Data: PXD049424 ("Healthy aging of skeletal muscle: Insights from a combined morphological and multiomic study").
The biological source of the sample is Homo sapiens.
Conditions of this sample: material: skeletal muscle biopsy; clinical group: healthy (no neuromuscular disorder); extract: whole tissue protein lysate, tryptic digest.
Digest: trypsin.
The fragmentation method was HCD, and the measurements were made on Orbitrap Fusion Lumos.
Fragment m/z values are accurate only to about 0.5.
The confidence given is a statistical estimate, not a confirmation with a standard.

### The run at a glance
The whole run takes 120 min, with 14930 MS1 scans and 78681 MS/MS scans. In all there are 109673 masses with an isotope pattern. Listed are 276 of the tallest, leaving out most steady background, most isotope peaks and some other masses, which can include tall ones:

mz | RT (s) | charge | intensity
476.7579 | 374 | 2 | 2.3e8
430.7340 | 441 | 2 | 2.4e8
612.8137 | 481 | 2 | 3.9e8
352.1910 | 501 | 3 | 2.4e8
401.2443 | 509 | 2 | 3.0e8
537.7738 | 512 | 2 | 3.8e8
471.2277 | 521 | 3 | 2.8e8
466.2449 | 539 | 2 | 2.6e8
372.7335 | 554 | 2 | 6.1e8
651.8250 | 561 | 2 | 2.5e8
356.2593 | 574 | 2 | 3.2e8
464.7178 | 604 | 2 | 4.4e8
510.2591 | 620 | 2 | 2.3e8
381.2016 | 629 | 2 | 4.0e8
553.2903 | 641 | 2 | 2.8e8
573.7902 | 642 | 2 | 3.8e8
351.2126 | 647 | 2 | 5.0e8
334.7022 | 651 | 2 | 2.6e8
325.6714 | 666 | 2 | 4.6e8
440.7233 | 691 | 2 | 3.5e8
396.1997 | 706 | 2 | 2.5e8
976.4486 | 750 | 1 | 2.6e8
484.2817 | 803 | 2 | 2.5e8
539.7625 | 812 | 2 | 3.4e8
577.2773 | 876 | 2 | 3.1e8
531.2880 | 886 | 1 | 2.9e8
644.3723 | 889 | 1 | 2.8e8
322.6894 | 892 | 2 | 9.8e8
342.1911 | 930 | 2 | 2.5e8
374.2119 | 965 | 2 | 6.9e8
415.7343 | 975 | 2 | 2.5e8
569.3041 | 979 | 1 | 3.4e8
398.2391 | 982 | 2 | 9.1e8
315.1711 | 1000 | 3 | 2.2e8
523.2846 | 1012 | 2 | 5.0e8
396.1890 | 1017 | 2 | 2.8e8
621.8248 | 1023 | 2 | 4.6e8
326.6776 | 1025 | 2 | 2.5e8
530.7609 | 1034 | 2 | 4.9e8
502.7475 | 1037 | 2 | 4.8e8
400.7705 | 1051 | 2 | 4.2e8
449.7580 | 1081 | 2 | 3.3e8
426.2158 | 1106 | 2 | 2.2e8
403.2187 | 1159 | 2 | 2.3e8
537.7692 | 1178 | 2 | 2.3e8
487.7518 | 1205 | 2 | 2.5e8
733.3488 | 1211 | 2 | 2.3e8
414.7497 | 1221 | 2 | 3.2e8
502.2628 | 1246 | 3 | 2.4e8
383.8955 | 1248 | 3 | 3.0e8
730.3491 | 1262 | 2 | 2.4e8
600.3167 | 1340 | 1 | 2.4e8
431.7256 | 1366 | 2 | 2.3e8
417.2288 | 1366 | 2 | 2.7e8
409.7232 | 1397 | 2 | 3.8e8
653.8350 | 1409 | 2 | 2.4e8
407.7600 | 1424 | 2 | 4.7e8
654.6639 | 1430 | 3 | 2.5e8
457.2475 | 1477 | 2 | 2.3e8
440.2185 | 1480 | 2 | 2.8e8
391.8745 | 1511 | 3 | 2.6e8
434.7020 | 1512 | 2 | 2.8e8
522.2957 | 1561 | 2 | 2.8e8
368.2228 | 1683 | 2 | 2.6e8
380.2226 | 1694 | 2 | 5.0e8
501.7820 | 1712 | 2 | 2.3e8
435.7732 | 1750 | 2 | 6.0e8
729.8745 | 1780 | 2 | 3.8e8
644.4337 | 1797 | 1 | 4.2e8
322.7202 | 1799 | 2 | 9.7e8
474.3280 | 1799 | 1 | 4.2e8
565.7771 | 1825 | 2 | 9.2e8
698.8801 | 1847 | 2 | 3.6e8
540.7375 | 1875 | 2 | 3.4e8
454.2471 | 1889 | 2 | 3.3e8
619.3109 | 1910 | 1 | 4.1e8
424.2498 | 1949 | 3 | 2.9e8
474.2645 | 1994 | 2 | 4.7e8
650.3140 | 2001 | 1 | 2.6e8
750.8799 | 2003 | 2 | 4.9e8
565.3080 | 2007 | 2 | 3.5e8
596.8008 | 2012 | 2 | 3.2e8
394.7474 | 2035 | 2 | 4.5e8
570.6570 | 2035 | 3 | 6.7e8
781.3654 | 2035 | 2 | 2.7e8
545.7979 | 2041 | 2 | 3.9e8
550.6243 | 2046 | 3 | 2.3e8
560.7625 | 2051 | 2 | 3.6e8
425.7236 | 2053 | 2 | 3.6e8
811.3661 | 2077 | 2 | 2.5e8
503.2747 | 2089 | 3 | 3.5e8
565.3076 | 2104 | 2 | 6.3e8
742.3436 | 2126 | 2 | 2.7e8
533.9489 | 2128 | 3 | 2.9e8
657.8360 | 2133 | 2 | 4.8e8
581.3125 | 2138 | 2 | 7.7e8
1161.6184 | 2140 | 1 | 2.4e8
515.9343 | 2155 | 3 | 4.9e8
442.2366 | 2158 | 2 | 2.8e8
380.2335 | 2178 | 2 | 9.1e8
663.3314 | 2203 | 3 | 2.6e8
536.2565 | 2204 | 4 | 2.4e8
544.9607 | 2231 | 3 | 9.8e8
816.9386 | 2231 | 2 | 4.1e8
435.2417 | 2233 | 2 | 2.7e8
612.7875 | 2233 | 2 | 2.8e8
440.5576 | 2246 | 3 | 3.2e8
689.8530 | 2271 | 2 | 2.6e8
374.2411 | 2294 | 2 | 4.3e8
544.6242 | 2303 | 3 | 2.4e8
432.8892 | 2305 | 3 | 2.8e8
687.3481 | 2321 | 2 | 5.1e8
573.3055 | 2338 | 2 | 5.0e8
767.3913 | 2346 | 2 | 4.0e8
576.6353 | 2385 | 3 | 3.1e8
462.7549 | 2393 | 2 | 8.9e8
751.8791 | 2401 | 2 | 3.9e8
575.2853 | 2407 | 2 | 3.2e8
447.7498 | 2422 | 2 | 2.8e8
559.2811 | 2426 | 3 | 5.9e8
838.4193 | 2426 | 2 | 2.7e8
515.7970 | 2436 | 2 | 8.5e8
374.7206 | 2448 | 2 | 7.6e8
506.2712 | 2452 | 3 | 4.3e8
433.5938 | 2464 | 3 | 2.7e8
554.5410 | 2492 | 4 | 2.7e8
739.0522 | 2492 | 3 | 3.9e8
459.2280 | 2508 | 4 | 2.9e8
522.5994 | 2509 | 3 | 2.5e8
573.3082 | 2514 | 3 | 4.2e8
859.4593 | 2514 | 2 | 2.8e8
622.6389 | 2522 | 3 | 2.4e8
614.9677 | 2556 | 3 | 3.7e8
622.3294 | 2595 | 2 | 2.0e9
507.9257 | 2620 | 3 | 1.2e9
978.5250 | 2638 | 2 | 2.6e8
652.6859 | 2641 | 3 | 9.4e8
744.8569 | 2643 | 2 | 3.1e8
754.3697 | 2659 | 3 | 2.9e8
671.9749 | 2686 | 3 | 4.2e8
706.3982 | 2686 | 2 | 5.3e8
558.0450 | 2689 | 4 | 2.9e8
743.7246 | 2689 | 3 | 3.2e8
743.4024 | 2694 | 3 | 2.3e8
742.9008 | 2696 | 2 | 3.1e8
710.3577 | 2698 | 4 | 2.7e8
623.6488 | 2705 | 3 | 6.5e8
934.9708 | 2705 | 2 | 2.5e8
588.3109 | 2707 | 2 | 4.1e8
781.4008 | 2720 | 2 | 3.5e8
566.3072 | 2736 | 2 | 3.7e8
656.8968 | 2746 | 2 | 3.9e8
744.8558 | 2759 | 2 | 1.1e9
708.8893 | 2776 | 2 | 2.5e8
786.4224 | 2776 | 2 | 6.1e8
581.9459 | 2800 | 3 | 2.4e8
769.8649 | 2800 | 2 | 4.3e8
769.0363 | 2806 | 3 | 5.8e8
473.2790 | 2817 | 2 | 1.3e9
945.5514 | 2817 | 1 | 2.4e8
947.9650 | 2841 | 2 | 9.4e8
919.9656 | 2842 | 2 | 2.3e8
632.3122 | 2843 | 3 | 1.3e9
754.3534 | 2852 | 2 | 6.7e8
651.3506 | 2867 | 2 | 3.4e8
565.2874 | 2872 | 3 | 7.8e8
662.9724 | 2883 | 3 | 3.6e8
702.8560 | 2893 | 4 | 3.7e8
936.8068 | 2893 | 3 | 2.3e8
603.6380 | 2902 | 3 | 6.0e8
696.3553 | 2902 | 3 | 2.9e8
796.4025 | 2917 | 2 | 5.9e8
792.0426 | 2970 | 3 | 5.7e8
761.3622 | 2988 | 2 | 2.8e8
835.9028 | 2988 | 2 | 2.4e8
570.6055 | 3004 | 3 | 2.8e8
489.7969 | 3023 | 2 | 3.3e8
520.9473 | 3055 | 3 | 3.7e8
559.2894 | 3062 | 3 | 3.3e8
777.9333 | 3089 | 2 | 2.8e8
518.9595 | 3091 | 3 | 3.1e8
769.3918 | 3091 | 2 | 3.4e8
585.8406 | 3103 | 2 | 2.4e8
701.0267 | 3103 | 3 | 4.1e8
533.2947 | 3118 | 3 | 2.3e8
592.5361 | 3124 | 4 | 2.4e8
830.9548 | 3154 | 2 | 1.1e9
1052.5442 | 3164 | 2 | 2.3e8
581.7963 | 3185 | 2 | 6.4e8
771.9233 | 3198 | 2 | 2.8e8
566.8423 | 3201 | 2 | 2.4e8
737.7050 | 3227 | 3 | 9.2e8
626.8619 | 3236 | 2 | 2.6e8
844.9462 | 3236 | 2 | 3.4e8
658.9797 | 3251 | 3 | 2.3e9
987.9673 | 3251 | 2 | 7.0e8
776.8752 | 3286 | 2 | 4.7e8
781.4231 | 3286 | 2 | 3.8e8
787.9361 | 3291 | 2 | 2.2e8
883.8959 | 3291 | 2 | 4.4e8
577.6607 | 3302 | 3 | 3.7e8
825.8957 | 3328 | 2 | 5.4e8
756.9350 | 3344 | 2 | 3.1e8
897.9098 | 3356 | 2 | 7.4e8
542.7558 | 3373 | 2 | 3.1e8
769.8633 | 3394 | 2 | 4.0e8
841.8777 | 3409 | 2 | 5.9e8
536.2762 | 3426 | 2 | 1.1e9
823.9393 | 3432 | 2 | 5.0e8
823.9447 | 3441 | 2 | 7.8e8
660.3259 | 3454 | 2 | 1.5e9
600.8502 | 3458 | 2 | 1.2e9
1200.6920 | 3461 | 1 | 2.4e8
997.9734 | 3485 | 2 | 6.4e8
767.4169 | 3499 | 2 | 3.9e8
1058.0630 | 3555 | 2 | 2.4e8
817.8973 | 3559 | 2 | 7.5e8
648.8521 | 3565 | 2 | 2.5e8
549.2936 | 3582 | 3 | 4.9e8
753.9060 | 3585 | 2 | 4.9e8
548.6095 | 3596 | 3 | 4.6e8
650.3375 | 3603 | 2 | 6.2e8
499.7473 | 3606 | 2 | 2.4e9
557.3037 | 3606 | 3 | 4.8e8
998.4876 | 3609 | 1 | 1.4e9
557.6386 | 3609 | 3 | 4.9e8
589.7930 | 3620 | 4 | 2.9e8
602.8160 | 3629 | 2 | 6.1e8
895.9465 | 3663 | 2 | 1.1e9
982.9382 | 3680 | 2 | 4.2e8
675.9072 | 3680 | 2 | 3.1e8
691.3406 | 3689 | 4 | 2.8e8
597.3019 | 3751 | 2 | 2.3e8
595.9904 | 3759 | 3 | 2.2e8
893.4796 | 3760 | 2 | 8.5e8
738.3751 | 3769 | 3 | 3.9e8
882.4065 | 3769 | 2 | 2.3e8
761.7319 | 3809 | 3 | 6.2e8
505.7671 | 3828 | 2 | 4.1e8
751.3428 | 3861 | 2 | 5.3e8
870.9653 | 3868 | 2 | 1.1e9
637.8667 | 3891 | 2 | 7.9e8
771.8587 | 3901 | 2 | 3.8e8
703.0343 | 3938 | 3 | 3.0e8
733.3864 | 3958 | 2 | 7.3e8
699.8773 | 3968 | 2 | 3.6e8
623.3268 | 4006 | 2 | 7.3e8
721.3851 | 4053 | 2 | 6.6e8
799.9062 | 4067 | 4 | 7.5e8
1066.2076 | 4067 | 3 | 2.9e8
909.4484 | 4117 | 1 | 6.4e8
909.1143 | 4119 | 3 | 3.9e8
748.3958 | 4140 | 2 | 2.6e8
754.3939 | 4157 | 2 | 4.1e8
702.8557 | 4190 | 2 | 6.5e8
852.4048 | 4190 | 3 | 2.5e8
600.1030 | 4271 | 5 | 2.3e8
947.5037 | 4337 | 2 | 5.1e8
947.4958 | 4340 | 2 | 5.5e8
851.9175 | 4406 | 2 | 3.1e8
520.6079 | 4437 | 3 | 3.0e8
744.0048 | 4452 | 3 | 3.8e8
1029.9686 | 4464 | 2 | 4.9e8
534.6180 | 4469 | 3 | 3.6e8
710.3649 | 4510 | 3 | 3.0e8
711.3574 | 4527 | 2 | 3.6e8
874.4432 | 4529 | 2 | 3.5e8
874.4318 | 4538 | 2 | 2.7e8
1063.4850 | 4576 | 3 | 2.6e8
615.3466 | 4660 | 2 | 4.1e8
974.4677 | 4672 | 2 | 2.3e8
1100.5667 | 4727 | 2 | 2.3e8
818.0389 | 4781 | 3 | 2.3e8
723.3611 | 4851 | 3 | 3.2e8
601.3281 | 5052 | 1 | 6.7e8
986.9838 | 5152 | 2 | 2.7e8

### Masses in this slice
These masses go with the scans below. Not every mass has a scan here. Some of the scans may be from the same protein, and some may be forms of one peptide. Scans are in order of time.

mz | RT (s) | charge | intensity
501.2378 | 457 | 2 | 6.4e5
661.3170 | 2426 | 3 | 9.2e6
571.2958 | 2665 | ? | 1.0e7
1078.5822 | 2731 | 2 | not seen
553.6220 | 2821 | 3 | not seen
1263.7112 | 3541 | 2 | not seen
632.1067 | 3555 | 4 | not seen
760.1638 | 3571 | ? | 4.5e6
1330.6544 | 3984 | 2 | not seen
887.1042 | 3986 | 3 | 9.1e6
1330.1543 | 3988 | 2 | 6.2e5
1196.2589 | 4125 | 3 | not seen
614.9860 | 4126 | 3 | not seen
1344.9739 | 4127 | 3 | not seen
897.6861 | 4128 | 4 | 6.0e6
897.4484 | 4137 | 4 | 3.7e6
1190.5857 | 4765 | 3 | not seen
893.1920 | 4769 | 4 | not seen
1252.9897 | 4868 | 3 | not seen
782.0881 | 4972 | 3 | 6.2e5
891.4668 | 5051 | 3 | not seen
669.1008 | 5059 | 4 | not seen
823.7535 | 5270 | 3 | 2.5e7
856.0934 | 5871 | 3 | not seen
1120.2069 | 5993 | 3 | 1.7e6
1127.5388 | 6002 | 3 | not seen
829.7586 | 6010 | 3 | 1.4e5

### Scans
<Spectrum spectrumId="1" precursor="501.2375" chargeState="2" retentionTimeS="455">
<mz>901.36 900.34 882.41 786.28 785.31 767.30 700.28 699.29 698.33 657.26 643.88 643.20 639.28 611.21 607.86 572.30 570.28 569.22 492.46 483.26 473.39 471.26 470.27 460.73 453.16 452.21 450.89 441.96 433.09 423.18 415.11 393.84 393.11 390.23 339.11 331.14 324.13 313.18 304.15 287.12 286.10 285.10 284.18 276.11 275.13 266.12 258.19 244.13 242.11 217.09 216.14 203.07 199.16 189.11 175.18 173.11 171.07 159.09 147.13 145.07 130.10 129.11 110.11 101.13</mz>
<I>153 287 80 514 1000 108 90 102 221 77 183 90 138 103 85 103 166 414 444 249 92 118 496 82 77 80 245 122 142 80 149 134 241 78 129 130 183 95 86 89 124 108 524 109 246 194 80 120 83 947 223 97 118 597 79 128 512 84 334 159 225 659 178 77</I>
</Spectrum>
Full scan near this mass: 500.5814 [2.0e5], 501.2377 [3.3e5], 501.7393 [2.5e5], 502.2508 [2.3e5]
What it could be: {"TDSEVWHK": "secure, 99%"}
Annotated peaks:
110.11 immonium H
129.11 y1-H2O
147.13 y1
159.09 immonium W
189.11 a2
199.16 b2-H2O
217.09 b2
266.12 y2-H2O
284.18 y2
286.10 b3-H2O
304.15 b3
415.11 b4-H2O
433.09 b4
450.89 y7++
452.21 y3-H2O
470.27 y3
471.26 y3 M+1
492.46 parent-H2O++
569.22 y4
570.28 y4 M+1
698.33 y5
699.29 y5 M+1
785.31 y6
786.28 y6 M+1
882.41 y7-H2O
900.34 y7
901.36 y7 M+1

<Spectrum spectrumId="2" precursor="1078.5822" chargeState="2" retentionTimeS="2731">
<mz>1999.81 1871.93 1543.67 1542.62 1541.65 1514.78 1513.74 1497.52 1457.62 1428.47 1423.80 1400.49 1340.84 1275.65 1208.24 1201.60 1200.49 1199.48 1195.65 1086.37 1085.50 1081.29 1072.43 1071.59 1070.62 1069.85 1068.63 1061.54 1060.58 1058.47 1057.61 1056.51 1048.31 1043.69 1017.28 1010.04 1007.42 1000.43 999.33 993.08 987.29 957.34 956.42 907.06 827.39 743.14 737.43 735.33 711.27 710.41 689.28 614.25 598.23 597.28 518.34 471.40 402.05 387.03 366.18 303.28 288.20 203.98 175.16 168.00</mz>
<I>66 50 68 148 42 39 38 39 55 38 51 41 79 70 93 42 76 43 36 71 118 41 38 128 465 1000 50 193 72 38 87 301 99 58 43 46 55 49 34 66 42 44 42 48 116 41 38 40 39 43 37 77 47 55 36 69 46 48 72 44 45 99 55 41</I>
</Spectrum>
What it could be: {"RKGEVQEEEPFVLPLTQR via the M+1 peak": "secure, 99%"}
Annotated peaks:
175.16 y1
303.28 y2
597.28 y5-NH3
614.25 y5
710.41 y6-NH3
827.39 b7
956.42 b8
1070.62 y9
1071.59 y9 M+1
1085.50 b9
1086.37 b9 M+1
1457.62 y12
1513.74 a13
1541.65 b13

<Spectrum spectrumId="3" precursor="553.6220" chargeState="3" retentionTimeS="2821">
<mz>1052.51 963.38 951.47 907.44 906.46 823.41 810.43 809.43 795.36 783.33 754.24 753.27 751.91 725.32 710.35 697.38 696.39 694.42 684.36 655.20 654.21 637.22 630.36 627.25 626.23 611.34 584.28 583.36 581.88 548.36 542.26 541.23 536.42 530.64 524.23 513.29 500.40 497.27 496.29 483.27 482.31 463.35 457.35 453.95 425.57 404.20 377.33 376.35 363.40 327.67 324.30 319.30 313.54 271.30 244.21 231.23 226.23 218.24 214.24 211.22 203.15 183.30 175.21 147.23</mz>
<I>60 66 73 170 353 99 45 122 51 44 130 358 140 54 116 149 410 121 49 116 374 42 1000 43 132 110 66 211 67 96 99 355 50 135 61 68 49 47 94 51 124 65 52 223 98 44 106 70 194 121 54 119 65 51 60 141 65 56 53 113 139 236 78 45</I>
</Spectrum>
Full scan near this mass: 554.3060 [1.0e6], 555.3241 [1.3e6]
What it could be: {"C(+57.02)NEHLVPILTYTAK": "secure, 99%"}
Annotated peaks:
147.23 y1
218.24 y2
271.30 b4++
319.30 y3
327.67 b5++
377.33 b6++
404.20 b3
425.57 b7++
453.95 y8++
482.31 y4 or b8++
524.23 b4-NH3
541.23 b4
542.26 b4 M+1
583.36 y5
584.28 y5 M+1
626.23 a5
637.22 b5-NH3
654.21 b5
655.20 b5 M+1
696.39 y6
697.38 y6 M+1
753.27 b6
754.24 b6 M+1
809.43 y7
810.43 y7 M+1
906.46 y8
907.44 y8 M+1
963.38 b8

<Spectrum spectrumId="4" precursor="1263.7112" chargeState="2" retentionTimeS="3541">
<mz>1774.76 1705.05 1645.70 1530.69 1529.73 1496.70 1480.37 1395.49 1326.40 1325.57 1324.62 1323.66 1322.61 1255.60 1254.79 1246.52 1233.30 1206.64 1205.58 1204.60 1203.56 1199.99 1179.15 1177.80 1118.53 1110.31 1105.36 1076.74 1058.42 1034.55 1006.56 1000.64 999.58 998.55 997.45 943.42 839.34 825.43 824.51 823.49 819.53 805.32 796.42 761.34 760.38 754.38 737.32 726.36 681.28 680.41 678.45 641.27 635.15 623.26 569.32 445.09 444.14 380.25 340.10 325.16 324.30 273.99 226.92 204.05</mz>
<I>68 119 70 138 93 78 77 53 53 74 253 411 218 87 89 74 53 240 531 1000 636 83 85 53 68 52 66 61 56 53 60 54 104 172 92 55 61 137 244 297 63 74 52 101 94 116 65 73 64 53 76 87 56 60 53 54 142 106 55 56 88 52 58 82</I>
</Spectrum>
What it could be: {"STEPILIKDPIDPPWPPGKPTVK via the M+1 peak": "favoured, 80%"}
Annotated peaks:
444.14 y4
445.09 y4 M+1
623.26 b6-H2O
641.27 b6
737.32 b7-NH3
754.38 b7
805.32 y8-H2O
823.49 y8
997.45 b9
1203.56 y11
1322.61 b12

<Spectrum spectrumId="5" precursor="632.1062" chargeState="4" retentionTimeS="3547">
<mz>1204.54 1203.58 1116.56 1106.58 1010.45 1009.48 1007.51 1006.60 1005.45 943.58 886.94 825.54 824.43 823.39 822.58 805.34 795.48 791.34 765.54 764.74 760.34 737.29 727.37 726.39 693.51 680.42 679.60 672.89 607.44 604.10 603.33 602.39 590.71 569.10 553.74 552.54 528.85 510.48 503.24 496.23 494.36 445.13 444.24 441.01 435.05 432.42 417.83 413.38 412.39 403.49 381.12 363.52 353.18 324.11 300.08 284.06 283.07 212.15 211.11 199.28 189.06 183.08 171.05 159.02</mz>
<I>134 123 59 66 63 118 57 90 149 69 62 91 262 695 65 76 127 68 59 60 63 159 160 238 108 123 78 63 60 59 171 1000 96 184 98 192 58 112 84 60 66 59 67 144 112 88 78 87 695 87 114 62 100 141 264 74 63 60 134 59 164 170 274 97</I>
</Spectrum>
What it could be: {"STEPILIKDPIDPPWPPGKPTVK": "secure, 99%"}
Annotated peaks:
159.02 immonium W
171.05 b2-H2O
189.06 b2
300.08 b3-H2O
412.39 y8++
444.24 y4
510.48 y14+++
602.39 y11++
726.39 y7
764.74 y14++
805.34 y8-H2O
822.58 y15++
823.39 y8
824.43 y8 M+1
886.94 y16++
1009.48 y9
1010.45 y9 M+1
1106.58 y10
1203.58 y11

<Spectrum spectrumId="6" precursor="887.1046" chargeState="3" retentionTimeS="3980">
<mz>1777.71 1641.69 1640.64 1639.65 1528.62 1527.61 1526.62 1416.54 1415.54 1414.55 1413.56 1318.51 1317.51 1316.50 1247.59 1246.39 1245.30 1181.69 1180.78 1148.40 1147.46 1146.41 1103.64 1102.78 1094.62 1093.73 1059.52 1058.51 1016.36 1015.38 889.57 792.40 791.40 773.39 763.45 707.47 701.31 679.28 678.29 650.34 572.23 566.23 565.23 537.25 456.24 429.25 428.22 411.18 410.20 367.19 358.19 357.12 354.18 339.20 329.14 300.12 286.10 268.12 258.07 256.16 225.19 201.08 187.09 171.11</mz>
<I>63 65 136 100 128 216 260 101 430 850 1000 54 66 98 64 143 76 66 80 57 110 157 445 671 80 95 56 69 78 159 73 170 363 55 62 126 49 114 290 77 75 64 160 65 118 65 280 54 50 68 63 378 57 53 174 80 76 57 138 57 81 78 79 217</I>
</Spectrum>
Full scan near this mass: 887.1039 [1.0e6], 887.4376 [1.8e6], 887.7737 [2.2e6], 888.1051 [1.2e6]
What it could be: {"VAEGVPTTQHLLPGLMEGQEYSFR": "probable, 90%"}
Annotated peaks:
171.11 b2
300.12 b3
329.14 a4
339.20 b4-H2O
357.12 b4
358.19 b4 M+1
428.22 a5
456.24 b5
572.23 y4
701.31 y5
707.47 y12++
1015.38 y8
1016.36 y8 M+1
1093.73 y19-H2O++
1102.78 y19++
1146.41 y9
1147.46 y9 M+1
1180.78 y21++
1245.30 y22++
1316.50 y11
1317.51 y11 M+1
1413.56 y12
1414.55 y12 M+1
1526.62 y13
1527.61 y13 M+1
1639.65 y14

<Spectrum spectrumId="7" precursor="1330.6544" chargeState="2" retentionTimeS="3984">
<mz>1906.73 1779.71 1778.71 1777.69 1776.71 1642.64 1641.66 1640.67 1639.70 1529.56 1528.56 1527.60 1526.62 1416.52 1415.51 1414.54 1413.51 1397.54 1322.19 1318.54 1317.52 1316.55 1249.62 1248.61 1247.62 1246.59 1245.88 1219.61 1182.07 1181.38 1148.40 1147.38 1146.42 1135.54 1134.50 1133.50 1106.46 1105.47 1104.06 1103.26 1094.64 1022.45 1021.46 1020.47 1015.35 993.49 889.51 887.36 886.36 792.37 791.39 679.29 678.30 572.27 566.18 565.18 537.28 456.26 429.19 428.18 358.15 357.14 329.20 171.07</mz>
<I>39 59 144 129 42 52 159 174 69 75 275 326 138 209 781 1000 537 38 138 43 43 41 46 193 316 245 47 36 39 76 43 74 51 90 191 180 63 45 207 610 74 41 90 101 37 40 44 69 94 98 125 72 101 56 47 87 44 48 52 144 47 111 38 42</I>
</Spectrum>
Compared with scan 6, the neutral mass is about 1.00 Da heavier. Recurring here: that scan's b2, b4, b5, y4 and y19++.
What it could be: {"VAEGVPTTQHLLPGLMEGQ(+0.98)EYSFR": "uncertain, 50%"}
Annotated peaks:
171.07 b2
329.20 a4
357.14 b4
428.18 a5
456.26 b5
572.27 y4
889.51 y15++
1020.47 b10
1103.26 y19++
1105.47 a11
1133.50 b11
1147.38 y9
1148.40 y9 M+1
1246.59 b12
1317.52 y11
1318.54 y11 M+1
1397.54 y12-NH3
1414.54 y12
1415.51 y12 M+1
1527.60 y13
1528.56 y13 M+1
1640.67 y14
1641.66 y14 M+1
1777.69 y15
1778.71 y15 M+1

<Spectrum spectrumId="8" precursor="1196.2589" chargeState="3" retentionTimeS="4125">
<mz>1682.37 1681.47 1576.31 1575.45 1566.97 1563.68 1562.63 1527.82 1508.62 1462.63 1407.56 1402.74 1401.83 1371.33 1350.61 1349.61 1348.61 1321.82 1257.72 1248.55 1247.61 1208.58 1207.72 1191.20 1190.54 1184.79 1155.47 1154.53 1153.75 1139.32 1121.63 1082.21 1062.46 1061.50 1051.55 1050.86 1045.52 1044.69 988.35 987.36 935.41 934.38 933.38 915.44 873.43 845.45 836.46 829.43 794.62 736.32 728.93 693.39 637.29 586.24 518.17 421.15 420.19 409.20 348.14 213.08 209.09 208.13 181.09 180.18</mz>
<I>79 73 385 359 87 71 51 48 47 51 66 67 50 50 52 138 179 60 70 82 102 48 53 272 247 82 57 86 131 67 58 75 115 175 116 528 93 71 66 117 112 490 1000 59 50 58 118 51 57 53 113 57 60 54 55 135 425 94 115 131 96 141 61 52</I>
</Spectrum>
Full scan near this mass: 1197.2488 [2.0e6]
What it could be: {"QPPDPPVDVEVHNPTAEAMTITWKPPLYDGGSK": "probable, 90%"}
Annotated peaks:
208.13 b2-H2O
348.14 y4
420.19 b4-H2O
518.17 b5-NH3
836.46 y8
915.44 y9-H2O
933.38 y9
934.38 y9 M+1
1050.86 y29+++
1061.50 y10
1062.46 y10 M+1
1082.21 y20++
1139.32 y21++
1153.75 y32+++
1190.54 parent-H2O+++
1207.72 y22++
1247.61 y11
1248.55 y11 M+1
1321.82 y24++
1348.61 y12
1349.61 y12 M+1
1371.33 y25++
1407.56 b13-NH3
1575.45 y29++
1681.47 y31++

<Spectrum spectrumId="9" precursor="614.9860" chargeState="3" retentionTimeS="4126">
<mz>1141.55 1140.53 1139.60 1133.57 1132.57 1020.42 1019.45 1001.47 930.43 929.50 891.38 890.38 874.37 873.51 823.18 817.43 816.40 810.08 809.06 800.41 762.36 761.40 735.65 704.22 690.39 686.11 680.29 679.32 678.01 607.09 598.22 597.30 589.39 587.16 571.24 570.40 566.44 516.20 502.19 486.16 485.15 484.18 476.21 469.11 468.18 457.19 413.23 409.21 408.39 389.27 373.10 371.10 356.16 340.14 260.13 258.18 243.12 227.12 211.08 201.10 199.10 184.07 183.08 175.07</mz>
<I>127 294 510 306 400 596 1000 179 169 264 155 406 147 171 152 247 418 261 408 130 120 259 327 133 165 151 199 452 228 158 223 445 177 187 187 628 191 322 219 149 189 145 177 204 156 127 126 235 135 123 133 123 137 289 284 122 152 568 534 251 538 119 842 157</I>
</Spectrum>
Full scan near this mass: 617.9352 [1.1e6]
What it could be: {"PEFDGGTPILHYVLER": "secure, 99%"}
Annotated peaks:
175.07 y1
199.10 a2
227.12 b2
340.14 y5++
356.16 b3-H2O
516.20 y4
570.40 y9++
678.01 y12++
679.32 y5
680.29 y5 M+1
704.22 b7
735.65 y13++
761.40 b14-H2O++
809.06 y14++
816.40 y6
817.43 y6 M+1
873.51 y15++
929.50 y7
930.43 y7 M+1
1139.60 y9
1140.53 y9 M+1

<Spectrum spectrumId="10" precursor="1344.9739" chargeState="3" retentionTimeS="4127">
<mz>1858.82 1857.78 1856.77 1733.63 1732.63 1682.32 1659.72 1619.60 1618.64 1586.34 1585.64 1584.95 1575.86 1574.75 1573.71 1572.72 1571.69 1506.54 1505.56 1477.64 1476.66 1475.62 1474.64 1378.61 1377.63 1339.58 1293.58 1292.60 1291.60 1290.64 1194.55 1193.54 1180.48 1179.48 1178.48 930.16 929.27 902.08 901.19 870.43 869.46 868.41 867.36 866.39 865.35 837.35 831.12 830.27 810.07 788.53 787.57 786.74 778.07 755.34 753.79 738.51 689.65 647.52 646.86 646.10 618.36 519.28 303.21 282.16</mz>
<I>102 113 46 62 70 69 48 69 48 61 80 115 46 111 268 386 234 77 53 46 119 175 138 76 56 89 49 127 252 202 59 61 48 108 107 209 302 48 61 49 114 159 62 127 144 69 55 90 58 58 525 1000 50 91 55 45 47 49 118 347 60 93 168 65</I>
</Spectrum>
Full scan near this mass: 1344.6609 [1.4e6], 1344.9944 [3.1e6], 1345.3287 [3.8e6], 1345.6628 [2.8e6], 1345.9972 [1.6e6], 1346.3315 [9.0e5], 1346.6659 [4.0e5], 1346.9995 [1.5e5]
What it could be: no peptide assigned

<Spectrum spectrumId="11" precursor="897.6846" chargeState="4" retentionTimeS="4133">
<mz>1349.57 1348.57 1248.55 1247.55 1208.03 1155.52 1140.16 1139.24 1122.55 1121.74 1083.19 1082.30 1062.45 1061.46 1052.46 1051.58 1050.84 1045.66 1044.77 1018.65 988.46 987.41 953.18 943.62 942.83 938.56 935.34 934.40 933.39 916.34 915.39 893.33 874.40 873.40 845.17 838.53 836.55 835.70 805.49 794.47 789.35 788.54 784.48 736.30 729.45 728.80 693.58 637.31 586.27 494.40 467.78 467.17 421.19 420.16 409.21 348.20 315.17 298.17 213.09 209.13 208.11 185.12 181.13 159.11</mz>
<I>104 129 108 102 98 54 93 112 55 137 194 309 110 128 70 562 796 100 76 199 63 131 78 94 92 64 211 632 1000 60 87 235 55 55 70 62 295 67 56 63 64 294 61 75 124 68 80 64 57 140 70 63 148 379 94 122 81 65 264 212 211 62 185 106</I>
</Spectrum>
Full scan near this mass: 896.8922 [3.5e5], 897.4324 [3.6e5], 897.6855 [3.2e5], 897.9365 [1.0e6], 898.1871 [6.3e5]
Relative to scan 8, this peptide measures about 0.95 Da heavier. Recurring here: scan 8's y8, y9, y10, y11, y12, y20++, y22++ and y29+++.
What it could be: {"QPPDPPVDVEVHN(+0.98)PTAEAMTITWKPPLYDGGSK": "uncertain, 60%", "QPPDPPVDVEVHNPTAEAMTITWKPPLYDGGSK via the M+1 peak": "outside chance, 10%"}
A deamidated peptide is hard to tell from a heavier isotope of the unmodified one.
Annotated peaks (best match):
159.11 immonium W
208.11 b2-H2O
209.13 b2-NH3
348.20 y4
420.16 b4-H2O
421.19 b4-H2O M+1
467.17 y9++
836.55 y8
893.33 parent-H2O++++
915.39 y9-H2O
933.39 y9
934.40 y9 M+1
938.56 y17-H2O++
953.18 y26+++
1018.65 y28+++
1050.84 y29+++
1061.46 y10
1062.45 y10 M+1
1082.30 y20++
1121.74 y31+++
1155.52 b11-H2O
1208.03 y22++
1247.55 y11
1248.55 y23-H2O++
1348.57 y12
1349.57 y12 M+1

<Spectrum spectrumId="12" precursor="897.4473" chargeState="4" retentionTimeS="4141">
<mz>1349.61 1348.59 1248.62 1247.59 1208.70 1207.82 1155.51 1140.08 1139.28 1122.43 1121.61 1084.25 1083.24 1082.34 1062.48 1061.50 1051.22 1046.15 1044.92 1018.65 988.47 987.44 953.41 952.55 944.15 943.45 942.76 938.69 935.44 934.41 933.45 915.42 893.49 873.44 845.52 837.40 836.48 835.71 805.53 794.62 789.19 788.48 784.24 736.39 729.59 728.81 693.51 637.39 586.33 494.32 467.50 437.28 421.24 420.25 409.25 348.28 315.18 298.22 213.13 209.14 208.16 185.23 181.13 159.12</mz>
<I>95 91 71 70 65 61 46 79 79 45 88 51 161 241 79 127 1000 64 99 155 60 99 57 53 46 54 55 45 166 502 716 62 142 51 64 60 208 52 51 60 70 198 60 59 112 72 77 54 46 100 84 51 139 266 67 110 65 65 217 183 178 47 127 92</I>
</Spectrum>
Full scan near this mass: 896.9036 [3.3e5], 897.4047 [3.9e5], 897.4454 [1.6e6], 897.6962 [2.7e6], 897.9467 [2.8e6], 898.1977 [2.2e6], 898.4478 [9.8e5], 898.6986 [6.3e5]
The same neutral mass as scan 8, at another charge and at about the same time. Shared peaks include that scan's y8, y9, y10, y11, y12, y20++, y21++ and y22++.
What it could be: {"QPPDPPVDVEVHNPTAEAMTITWKPPLYDGGSK": "probable, 90%"}
Annotated peaks:
159.12 immonium W
208.16 b2-H2O
209.14 b2-NH3
348.28 y4
420.25 b4-H2O
467.50 y9++
805.53 y22+++
836.48 y8
837.40 y8 M+1
915.42 y9-H2O
933.45 y9
934.41 y9 M+1
1061.50 y10
1062.48 y10 M+1
1082.34 y20++
1121.61 y31+++
1139.28 y21++
1155.51 b11-H2O
1207.82 y22++
1247.59 y11
1348.59 y12
1349.61 y12 M+1

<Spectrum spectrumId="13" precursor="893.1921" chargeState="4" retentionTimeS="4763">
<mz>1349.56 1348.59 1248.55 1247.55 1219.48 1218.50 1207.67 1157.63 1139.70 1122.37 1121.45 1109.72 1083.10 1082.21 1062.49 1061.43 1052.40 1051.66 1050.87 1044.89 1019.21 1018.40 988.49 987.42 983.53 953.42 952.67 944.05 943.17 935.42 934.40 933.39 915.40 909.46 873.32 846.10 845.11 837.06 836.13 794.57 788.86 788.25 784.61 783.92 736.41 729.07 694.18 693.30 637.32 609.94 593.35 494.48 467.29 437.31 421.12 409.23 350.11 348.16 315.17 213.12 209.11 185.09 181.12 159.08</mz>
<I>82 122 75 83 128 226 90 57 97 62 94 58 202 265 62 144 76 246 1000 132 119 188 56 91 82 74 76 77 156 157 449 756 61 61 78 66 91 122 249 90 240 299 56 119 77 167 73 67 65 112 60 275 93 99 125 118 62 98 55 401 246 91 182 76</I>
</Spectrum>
Compared with scan 8, this peptide measures about 17.02 Da lighter. Shared peaks include scan 8's y4, y9, y10, y11, y12, y20++, y22++ and y29+++.
What it could be: {"(-17.03)-QPPDPPVDVEVHNPTAEAMTITWKPPLYDGGSK": "probable, 90%"}
Annotated peaks:
159.08 immonium W
181.12 a2
209.11 b2
348.16 y4
421.12 b4
467.29 y9++
915.40 y9-H2O
933.39 y9
934.40 y9 M+1
1018.40 y28+++
1050.87 y29+++
1061.43 y10
1062.49 y10 M+1
1082.21 y20++
1121.45 y31+++
1207.67 y22++
1247.55 y11
1248.55 y11 M+1
1348.59 y12
1349.56 y12 M+1

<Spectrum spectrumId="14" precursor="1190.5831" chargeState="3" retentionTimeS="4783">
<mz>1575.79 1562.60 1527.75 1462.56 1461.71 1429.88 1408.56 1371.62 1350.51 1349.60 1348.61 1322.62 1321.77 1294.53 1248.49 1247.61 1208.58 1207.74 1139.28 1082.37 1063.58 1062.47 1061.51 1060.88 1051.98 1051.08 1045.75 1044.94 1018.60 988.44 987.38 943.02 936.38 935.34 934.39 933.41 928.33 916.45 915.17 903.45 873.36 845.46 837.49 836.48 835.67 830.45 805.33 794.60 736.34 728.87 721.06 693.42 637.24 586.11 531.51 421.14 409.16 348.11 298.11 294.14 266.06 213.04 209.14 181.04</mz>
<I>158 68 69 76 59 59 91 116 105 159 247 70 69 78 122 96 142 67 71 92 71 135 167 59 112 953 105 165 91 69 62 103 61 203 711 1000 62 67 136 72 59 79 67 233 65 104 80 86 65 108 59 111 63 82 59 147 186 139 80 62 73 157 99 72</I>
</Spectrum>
Same neutral mass as scan 13, in a different charge state and at about the same time. Recurring here: that scan's b4, y4, y9, y10, y11, y12, y20++ and y22++.
What it could be: {"(-17.03)-QPPDPPVDVEVHNPTAEAMTITWKPPLYDGGSK": "secure, 99%"}
Annotated peaks:
181.04 a2
209.14 b2
348.11 y4
421.14 b4
805.33 y22+++
836.48 y8
837.49 y8 M+1
903.45 b17++
916.45 y9-NH3
928.33 b9
933.41 y9
934.39 y9 M+1
1061.51 y10
1062.47 y10 M+1
1082.37 y20++
1139.28 y21++
1207.74 y22++
1247.61 y11
1321.77 y24++
1348.61 y12
1349.60 y12 M+1
1371.62 y25++
1461.71 y13

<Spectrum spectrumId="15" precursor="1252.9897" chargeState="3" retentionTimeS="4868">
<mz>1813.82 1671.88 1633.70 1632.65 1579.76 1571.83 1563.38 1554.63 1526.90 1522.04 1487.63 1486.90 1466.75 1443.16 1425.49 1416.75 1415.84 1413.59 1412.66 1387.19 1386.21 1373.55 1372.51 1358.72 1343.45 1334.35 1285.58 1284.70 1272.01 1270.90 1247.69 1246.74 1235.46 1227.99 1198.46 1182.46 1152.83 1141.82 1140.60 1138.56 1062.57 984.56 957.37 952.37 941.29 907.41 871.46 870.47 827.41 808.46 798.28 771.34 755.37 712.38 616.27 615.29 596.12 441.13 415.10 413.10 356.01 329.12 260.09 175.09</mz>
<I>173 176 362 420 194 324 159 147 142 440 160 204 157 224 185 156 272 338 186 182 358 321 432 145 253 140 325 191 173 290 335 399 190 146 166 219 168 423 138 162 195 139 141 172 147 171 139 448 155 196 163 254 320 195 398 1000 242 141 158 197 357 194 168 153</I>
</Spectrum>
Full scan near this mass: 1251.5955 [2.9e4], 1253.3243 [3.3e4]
What it could be: {"RGDEIALDASISGSPYPTITWIKDENVIVPEEIK via the M+1 peak": "probable, 95%"}
Annotated peaks:
260.09 y2
329.12 b3
441.13 b4-NH3
615.29 y5
616.27 y5 M+1
755.37 b7
827.41 y7
870.47 b8
871.46 b8 M+1
941.29 b9
1062.57 y18++ or y29+++
1246.74 parent-H2O+++
1284.70 y11
1285.58 b13
1358.72 b25++
1372.51 b14
1373.55 b14 M+1
1412.66 y12
1415.84 b26++
1522.04 b28++
1632.65 b16
1633.70 b16 M+1

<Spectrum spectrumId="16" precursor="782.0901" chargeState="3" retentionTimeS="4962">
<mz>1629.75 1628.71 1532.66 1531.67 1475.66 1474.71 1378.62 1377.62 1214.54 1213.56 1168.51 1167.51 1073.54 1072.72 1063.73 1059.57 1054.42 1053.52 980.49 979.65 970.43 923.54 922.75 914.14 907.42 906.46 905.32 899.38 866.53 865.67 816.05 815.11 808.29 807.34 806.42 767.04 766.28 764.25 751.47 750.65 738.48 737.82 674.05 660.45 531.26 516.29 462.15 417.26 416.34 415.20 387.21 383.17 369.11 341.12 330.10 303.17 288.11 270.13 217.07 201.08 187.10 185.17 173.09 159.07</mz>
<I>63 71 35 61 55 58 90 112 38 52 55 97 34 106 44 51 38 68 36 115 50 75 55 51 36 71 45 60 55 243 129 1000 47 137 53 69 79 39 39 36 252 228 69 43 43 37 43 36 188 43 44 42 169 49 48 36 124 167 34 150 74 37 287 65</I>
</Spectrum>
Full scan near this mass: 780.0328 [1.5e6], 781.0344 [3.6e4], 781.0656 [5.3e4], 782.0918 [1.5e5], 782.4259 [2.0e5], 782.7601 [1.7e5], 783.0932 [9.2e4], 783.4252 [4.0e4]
What it could be: {"TVSVLDTPGPPINFVFEDIRK": "secure, 99%"}
Annotated peaks:
173.09 a2
201.08 b2
270.13 b3-H2O
288.11 b3
303.17 y2
369.11 b4-H2O
387.21 b4
416.34 y3
417.26 y3 M+1
531.26 y4
660.45 y5
737.82 y12++
766.28 y13++
807.34 y6
808.29 y6 M+1
815.11 y14++
865.67 y15++
906.46 y7
970.43 y17-H2O++
979.65 y17++
1053.52 y8
1054.42 y8 M+1
1072.72 y19++
1167.51 y9
1168.51 y9 M+1
1377.62 y11
1378.62 y11 M+1
1474.71 y12
1475.66 y12 M+1
1531.67 y13
1532.66 y13 M+1
1628.71 y14
1629.75 y14 M+1

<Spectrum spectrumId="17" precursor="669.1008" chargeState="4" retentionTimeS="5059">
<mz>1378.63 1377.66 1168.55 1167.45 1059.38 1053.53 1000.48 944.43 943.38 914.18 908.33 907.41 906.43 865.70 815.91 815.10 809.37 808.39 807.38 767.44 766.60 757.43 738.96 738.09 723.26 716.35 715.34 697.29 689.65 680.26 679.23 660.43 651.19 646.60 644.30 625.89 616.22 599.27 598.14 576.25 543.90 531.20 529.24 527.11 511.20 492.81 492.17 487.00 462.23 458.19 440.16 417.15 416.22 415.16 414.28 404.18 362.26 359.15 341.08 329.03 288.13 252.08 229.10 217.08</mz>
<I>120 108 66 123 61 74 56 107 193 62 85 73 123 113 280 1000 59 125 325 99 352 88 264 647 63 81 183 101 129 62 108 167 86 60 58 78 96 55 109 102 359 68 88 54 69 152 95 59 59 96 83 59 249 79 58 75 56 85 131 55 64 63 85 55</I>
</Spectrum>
What it could be: {"APC(+57.02)TVSVLDTPGPPINFVFEDIRK via the M+1 peak": "secure, 98%"}
Annotated peaks:
329.03 b3
404.18 y6++
416.22 y3
417.15 y3 M+1
492.17 y12+++
529.24 b5
531.20 y4
543.90 y14+++
598.14 b6-H2O
599.27 b6-H2O M+1
616.22 b6
660.43 y5
697.29 b7-H2O or b14++
715.34 b7
716.35 b7 M+1
738.09 y12++
757.43 y13-H2O++
766.60 y13++
807.38 y6
808.39 y6 M+1
815.10 y14++
865.70 y15++
906.43 y7
907.41 y7 M+1
943.38 b9
944.43 b9 M+1
1053.53 y8
1167.45 y9
1168.55 y9 M+1
1377.66 y11

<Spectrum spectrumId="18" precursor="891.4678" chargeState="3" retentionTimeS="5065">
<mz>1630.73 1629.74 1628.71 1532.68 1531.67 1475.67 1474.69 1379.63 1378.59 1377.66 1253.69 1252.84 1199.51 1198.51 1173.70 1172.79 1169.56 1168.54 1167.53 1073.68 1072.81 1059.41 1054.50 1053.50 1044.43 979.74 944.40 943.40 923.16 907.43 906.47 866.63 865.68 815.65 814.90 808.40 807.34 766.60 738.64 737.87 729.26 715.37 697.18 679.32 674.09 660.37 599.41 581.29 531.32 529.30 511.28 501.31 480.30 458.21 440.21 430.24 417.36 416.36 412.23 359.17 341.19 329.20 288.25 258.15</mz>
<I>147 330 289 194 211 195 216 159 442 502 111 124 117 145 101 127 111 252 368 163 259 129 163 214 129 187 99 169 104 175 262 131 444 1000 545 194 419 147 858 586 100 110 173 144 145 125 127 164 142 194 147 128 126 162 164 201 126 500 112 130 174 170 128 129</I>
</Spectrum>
Relative to scan 16, this peptide measures about 328.13 Da heavier. Recurring here: scan 16's y12++, y13, y13++, y14, y14++, y15++, y17++ and y19++. Moved by the same mass: scan 16's b2 to 529.30 (b5 here).
What it could be: {"APC(+57.02)TVSVLDTPGPPINFVFEDIRK": "secure, 99%"}
Annotated peaks:
329.20 b3
416.36 y3
417.36 y3 M+1
430.24 b4
511.28 y13+++ or b5-H2O
529.30 b5
531.32 y4
660.37 y5
697.18 b7-H2O or b14++
715.37 b7 or y19+++
737.87 y12++
766.60 y13++
807.34 y6
808.40 y6 M+1
814.90 y14++
865.68 y15++
906.47 y7
907.43 y7 M+1
923.16 y16++
943.40 b9
944.40 b9 M+1
979.74 y17++
1044.43 b10
1053.50 y8
1054.50 y8 M+1
1072.81 y19++
1167.53 y9
1168.54 y9 M+1
1172.79 y21++
1198.51 b12
1199.51 b12 M+1
1252.84 y22++
1377.66 y11
1378.59 y11 M+1
1474.69 y12
1475.67 y12 M+1
1531.67 y13
1532.68 y13 M+1
1628.71 y14
1629.74 y14 M+1

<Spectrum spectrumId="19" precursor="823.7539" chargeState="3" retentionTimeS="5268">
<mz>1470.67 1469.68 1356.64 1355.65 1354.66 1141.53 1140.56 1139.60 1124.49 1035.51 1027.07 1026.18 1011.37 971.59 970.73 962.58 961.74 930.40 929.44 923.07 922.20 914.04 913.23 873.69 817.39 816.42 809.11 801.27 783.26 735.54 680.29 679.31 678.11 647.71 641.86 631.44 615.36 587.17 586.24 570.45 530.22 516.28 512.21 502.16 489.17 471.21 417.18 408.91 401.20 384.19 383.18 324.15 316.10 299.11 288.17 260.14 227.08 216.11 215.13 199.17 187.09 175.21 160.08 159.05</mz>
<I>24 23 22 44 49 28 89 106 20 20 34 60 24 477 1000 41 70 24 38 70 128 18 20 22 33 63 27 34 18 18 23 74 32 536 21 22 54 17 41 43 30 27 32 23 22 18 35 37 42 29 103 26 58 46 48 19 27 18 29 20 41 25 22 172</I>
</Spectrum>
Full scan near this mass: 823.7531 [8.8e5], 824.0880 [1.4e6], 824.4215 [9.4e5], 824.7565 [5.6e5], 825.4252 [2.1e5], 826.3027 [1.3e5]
Relative to scan 9, this peptide measures about 626.30 Da heavier. Shared peaks include scan 9's y1, y4, y5, y6, y7, y9, y9++ and y14++.
What it could be: {"LTWEPPEFDGGTPILHYVLER": "secure, 99%"}
Annotated peaks:
159.05 immonium W
175.21 y1
187.09 a2
215.13 b2
383.18 b3-H2O
384.19 b3-H2O M+1
401.20 b3
417.18 y3
512.21 b4-H2O
516.28 y4
530.22 b4
570.45 y9++
647.71 y17+++
679.31 y5
680.29 y5 M+1
809.11 y14++
816.42 y6
817.39 y6 M+1
922.20 y16++
929.44 y7
930.40 y7 M+1
970.73 y17++
1139.60 y9
1140.56 y9 M+1
1354.66 y12
1355.65 y12 M+1
1469.68 y13
1470.67 y13 M+1

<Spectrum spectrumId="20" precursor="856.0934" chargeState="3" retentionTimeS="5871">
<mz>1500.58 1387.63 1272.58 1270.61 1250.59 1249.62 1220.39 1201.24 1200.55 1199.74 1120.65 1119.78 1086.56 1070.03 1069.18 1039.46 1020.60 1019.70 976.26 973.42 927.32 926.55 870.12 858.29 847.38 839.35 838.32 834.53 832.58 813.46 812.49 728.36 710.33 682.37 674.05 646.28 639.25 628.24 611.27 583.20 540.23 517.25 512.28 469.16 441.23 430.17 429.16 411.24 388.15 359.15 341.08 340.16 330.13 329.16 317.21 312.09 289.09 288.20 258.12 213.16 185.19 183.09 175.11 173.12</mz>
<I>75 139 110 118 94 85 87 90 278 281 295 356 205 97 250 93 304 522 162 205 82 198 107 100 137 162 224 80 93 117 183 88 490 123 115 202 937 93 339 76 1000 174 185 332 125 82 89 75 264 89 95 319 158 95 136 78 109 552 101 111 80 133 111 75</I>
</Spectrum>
Against scan 18, the neutral mass is about 106.12 Da lighter. Recurring here: that scan's b3. Shifted by that mass, divided by the ion's charge: scan 18's y16++ to 870.12 (y15++ here), y17++ to 926.55 (y16++ here), y19++ to 1019.70 (y18++ here), y21++ to 1119.78 (y20++ here), y22++ to 1199.74 (y21++ here).
What it could be: {"APC(+57.02)TVSVLDTPGPPINFVFEDIR, carrying a sodium ion in place of a proton (+21.982 Da) at an undetermined site": "probable, 90%"}
Annotated peaks:
175.11 y1
288.20 y2
312.09 b3-NH3
329.16 b3
340.16 y5++
611.27 b12++
674.05 y11++
812.49 b16-H2O++
870.12 y15++
926.55 y16++
976.26 y17++
1019.70 y18++
1039.46 y8
1069.18 y19++
1119.78 y20++
1199.74 y21++
1220.39 b12
1249.62 y10
1500.58 y13

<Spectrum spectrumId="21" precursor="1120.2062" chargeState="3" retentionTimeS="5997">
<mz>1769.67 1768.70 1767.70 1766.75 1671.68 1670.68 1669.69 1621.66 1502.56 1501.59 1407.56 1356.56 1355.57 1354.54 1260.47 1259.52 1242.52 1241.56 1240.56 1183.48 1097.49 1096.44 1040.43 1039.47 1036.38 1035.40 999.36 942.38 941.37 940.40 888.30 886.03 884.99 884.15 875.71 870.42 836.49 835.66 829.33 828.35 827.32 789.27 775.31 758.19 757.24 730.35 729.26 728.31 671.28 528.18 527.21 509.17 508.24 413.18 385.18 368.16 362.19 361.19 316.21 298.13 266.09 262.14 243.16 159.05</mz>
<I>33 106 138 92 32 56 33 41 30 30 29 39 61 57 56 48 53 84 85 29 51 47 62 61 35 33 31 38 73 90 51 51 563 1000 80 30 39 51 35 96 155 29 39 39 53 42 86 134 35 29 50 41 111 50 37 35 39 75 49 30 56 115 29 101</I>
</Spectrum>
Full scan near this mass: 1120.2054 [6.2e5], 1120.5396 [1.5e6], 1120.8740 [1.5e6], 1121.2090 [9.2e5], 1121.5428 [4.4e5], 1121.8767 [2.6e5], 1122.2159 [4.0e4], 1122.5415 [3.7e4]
What it could be: {"VTDTSSTTIELEWEPPAFNGGGEIVGYFVDK": "secure, 99%"}
Annotated peaks:
159.05 immonium W
262.14 y2
298.13 b3-H2O
316.21 b3
361.19 y3
508.24 y4
509.17 y4 M+1
671.28 y5
728.31 y6
775.31 b8-H2O
827.32 y7
828.35 y7 M+1
835.66 y16++
875.71 y17-NH3++
884.15 y17++
888.30 b9-H2O
940.40 y8
1035.40 b10
1183.48 y11
1240.56 y12
1259.52 b12-H2O
1354.54 y13
1501.59 y14
1502.56 y14 M+1
1669.69 y16
1766.75 y17

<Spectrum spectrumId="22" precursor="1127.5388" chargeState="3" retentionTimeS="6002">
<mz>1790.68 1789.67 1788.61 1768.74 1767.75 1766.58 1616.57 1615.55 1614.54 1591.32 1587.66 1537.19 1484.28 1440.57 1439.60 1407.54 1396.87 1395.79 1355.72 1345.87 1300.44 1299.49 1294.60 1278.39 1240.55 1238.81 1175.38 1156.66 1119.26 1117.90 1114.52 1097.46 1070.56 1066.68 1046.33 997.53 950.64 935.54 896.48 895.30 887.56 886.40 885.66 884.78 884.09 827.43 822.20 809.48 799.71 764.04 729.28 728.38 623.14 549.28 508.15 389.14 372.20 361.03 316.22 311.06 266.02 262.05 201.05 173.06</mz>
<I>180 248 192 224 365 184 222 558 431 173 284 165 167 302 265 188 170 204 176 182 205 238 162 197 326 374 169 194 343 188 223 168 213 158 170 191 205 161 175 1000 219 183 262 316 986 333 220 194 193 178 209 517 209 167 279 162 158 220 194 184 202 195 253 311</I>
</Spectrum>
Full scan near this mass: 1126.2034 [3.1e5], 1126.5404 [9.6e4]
What it could be: {"VTDTSSTTIELEWEPPAFNGGGEIVGYFVDK plus a sodium ion in place of a proton (+21.982 Da), site not determined": "uncertain, 40%"}
Annotated peaks:
173.06 a2
201.05 b2
262.05 y2
316.22 b3
361.03 y3
389.14 a4
508.15 y4
728.38 y6
729.28 y6 M+1
827.43 y7
884.09 y17++
1119.26 b21-H2O++
1156.66 b22++
1240.55 y12
1294.60 y23++
1299.49 b12
1300.44 b12 M+1
1355.72 b26++
1395.79 y25++
1439.60 y26++
1614.54 b14
1766.58 y17

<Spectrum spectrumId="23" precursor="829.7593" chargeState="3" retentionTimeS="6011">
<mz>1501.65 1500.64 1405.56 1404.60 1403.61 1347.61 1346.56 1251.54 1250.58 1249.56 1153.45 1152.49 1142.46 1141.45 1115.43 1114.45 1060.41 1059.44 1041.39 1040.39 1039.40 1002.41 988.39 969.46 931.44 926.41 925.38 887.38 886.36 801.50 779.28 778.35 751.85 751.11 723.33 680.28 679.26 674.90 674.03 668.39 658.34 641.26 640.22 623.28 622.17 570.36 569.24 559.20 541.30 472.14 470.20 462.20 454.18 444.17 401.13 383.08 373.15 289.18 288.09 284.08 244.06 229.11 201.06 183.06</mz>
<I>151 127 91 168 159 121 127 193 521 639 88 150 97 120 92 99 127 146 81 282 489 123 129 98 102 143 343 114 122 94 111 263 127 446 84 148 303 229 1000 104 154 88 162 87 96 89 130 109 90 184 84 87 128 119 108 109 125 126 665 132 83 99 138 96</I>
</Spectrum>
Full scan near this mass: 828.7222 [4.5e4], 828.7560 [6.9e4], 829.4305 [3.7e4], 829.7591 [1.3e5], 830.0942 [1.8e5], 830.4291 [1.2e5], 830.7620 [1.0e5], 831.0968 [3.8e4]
Compared with scan 20, this peptide measures about 79.00 Da lighter. Shared peaks include that scan's y2, y8, y10, y11++ and y13. Shifted by that mass: scan 20's b12 to 1141.45.
What it could be: {"APCTVSVLDTPGPPINFVFEDIR": "secure, 99%"}
Annotated peaks:
244.06 a3
288.09 y2
373.15 b4
454.18 b5-H2O or y7-H2O++
472.14 b5
559.20 b6
640.22 b7-H2O
641.26 b7-H2O M+1
658.34 b7
668.39 b14++
674.03 y11++
679.26 y5
680.28 y5 M+1
751.11 y13++
778.35 y6
779.28 y6 M+1
801.50 y14++
886.36 b9
925.38 y7
926.41 y7 M+1
969.46 b19-H2O++ or b10-H2O
1039.40 y8
1040.39 y8 M+1
1141.45 b12
1142.46 b12 M+1
1152.49 y9
1153.45 y9 M+1
1249.56 y10
1250.58 y10 M+1
1346.56 y11
1347.61 y11 M+1
1403.61 y12
1404.60 y12 M+1
1500.64 y13

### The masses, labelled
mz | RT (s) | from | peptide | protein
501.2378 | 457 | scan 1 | TDSEVWHK | TTN
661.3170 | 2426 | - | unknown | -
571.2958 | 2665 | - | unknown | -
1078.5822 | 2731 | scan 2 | RKGEVQEEEPFVLPLTQR via the M+1 peak | TTN
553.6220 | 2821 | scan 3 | C(+57.02)NEHLVPILTYTAK | TTN
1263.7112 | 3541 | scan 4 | STEPILIKDPIDPPWPPGKPTVK via the M+1 peak (uncertain) | TTN, if the peptide is right
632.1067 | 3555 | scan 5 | STEPILIKDPIDPPWPPGKPTVK | TTN
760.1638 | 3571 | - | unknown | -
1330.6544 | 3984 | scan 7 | VAEGVPTTQHLLPGLMEGQ(+0.98)EYSFR (uncertain) | TTN, if the peptide is right
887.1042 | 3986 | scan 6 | VAEGVPTTQHLLPGLMEGQEYSFR | TTN
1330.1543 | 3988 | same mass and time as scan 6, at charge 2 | VAEGVPTTQHLLPGLMEGQEYSFR | TTN
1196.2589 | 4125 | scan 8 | QPPDPPVDVEVHNPTAEAMTITWKPPLYDGGSK | TTN
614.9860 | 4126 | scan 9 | PEFDGGTPILHYVLER | TTN
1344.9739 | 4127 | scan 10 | unknown | -
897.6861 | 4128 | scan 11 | QPPDPPVDVEVHN(+0.98)PTAEAMTITWKPPLYDGGSK (uncertain) | TTN, if the peptide is right
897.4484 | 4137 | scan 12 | QPPDPPVDVEVHNPTAEAMTITWKPPLYDGGSK | TTN
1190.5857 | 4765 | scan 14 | (-17.03)-QPPDPPVDVEVHNPTAEAMTITWKPPLYDGGSK | TTN
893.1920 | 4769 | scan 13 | (-17.03)-QPPDPPVDVEVHNPTAEAMTITWKPPLYDGGSK | TTN
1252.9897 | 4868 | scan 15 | RGDEIALDASISGSPYPTITWIKDENVIVPEEIK via the M+1 peak | TTN
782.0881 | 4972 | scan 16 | TVSVLDTPGPPINFVFEDIRK | TTN
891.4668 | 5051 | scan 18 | APC(+57.02)TVSVLDTPGPPINFVFEDIRK | TTN
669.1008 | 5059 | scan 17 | APC(+57.02)TVSVLDTPGPPINFVFEDIRK via the M+1 peak | TTN
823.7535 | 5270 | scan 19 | LTWEPPEFDGGTPILHYVLER | TTN
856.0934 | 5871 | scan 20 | APC(+57.02)TVSVLDTPGPPINFVFEDIR and a sodium ion in place of a proton (+21.982 Da), position not fixed by the fragments | TTN
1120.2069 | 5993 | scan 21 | VTDTSSTTIELEWEPPAFNGGGEIVGYFVDK | TTN
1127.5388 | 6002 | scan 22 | VTDTSSTTIELEWEPPAFNGGGEIVGYFVDK with a sodium ion in place of a proton (+21.982 Da) (unlocalised) (only a guess) | TTN, if the peptide is right
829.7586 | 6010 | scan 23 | APCTVSVLDTPGPPINFVFEDIR | TTN

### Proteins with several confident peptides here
- Scans 1, 2, 3, 5, 6, 8, 9, 12, 13, 14, 15, 16, 17, 18, 19, 20, 21 and 23: 13 peptides of Titin (TTN, Q8WZ42). These scans cover residues 14752-14759, 14898-14920, 14960-14983, 15425-15445, 15505-15537, 15556-15569, 15620-15653, 15663-15680, 15719-15742 and 15937-15967 of its 34350 residues. Scans 4, 7, 11 and 22 may belong here too.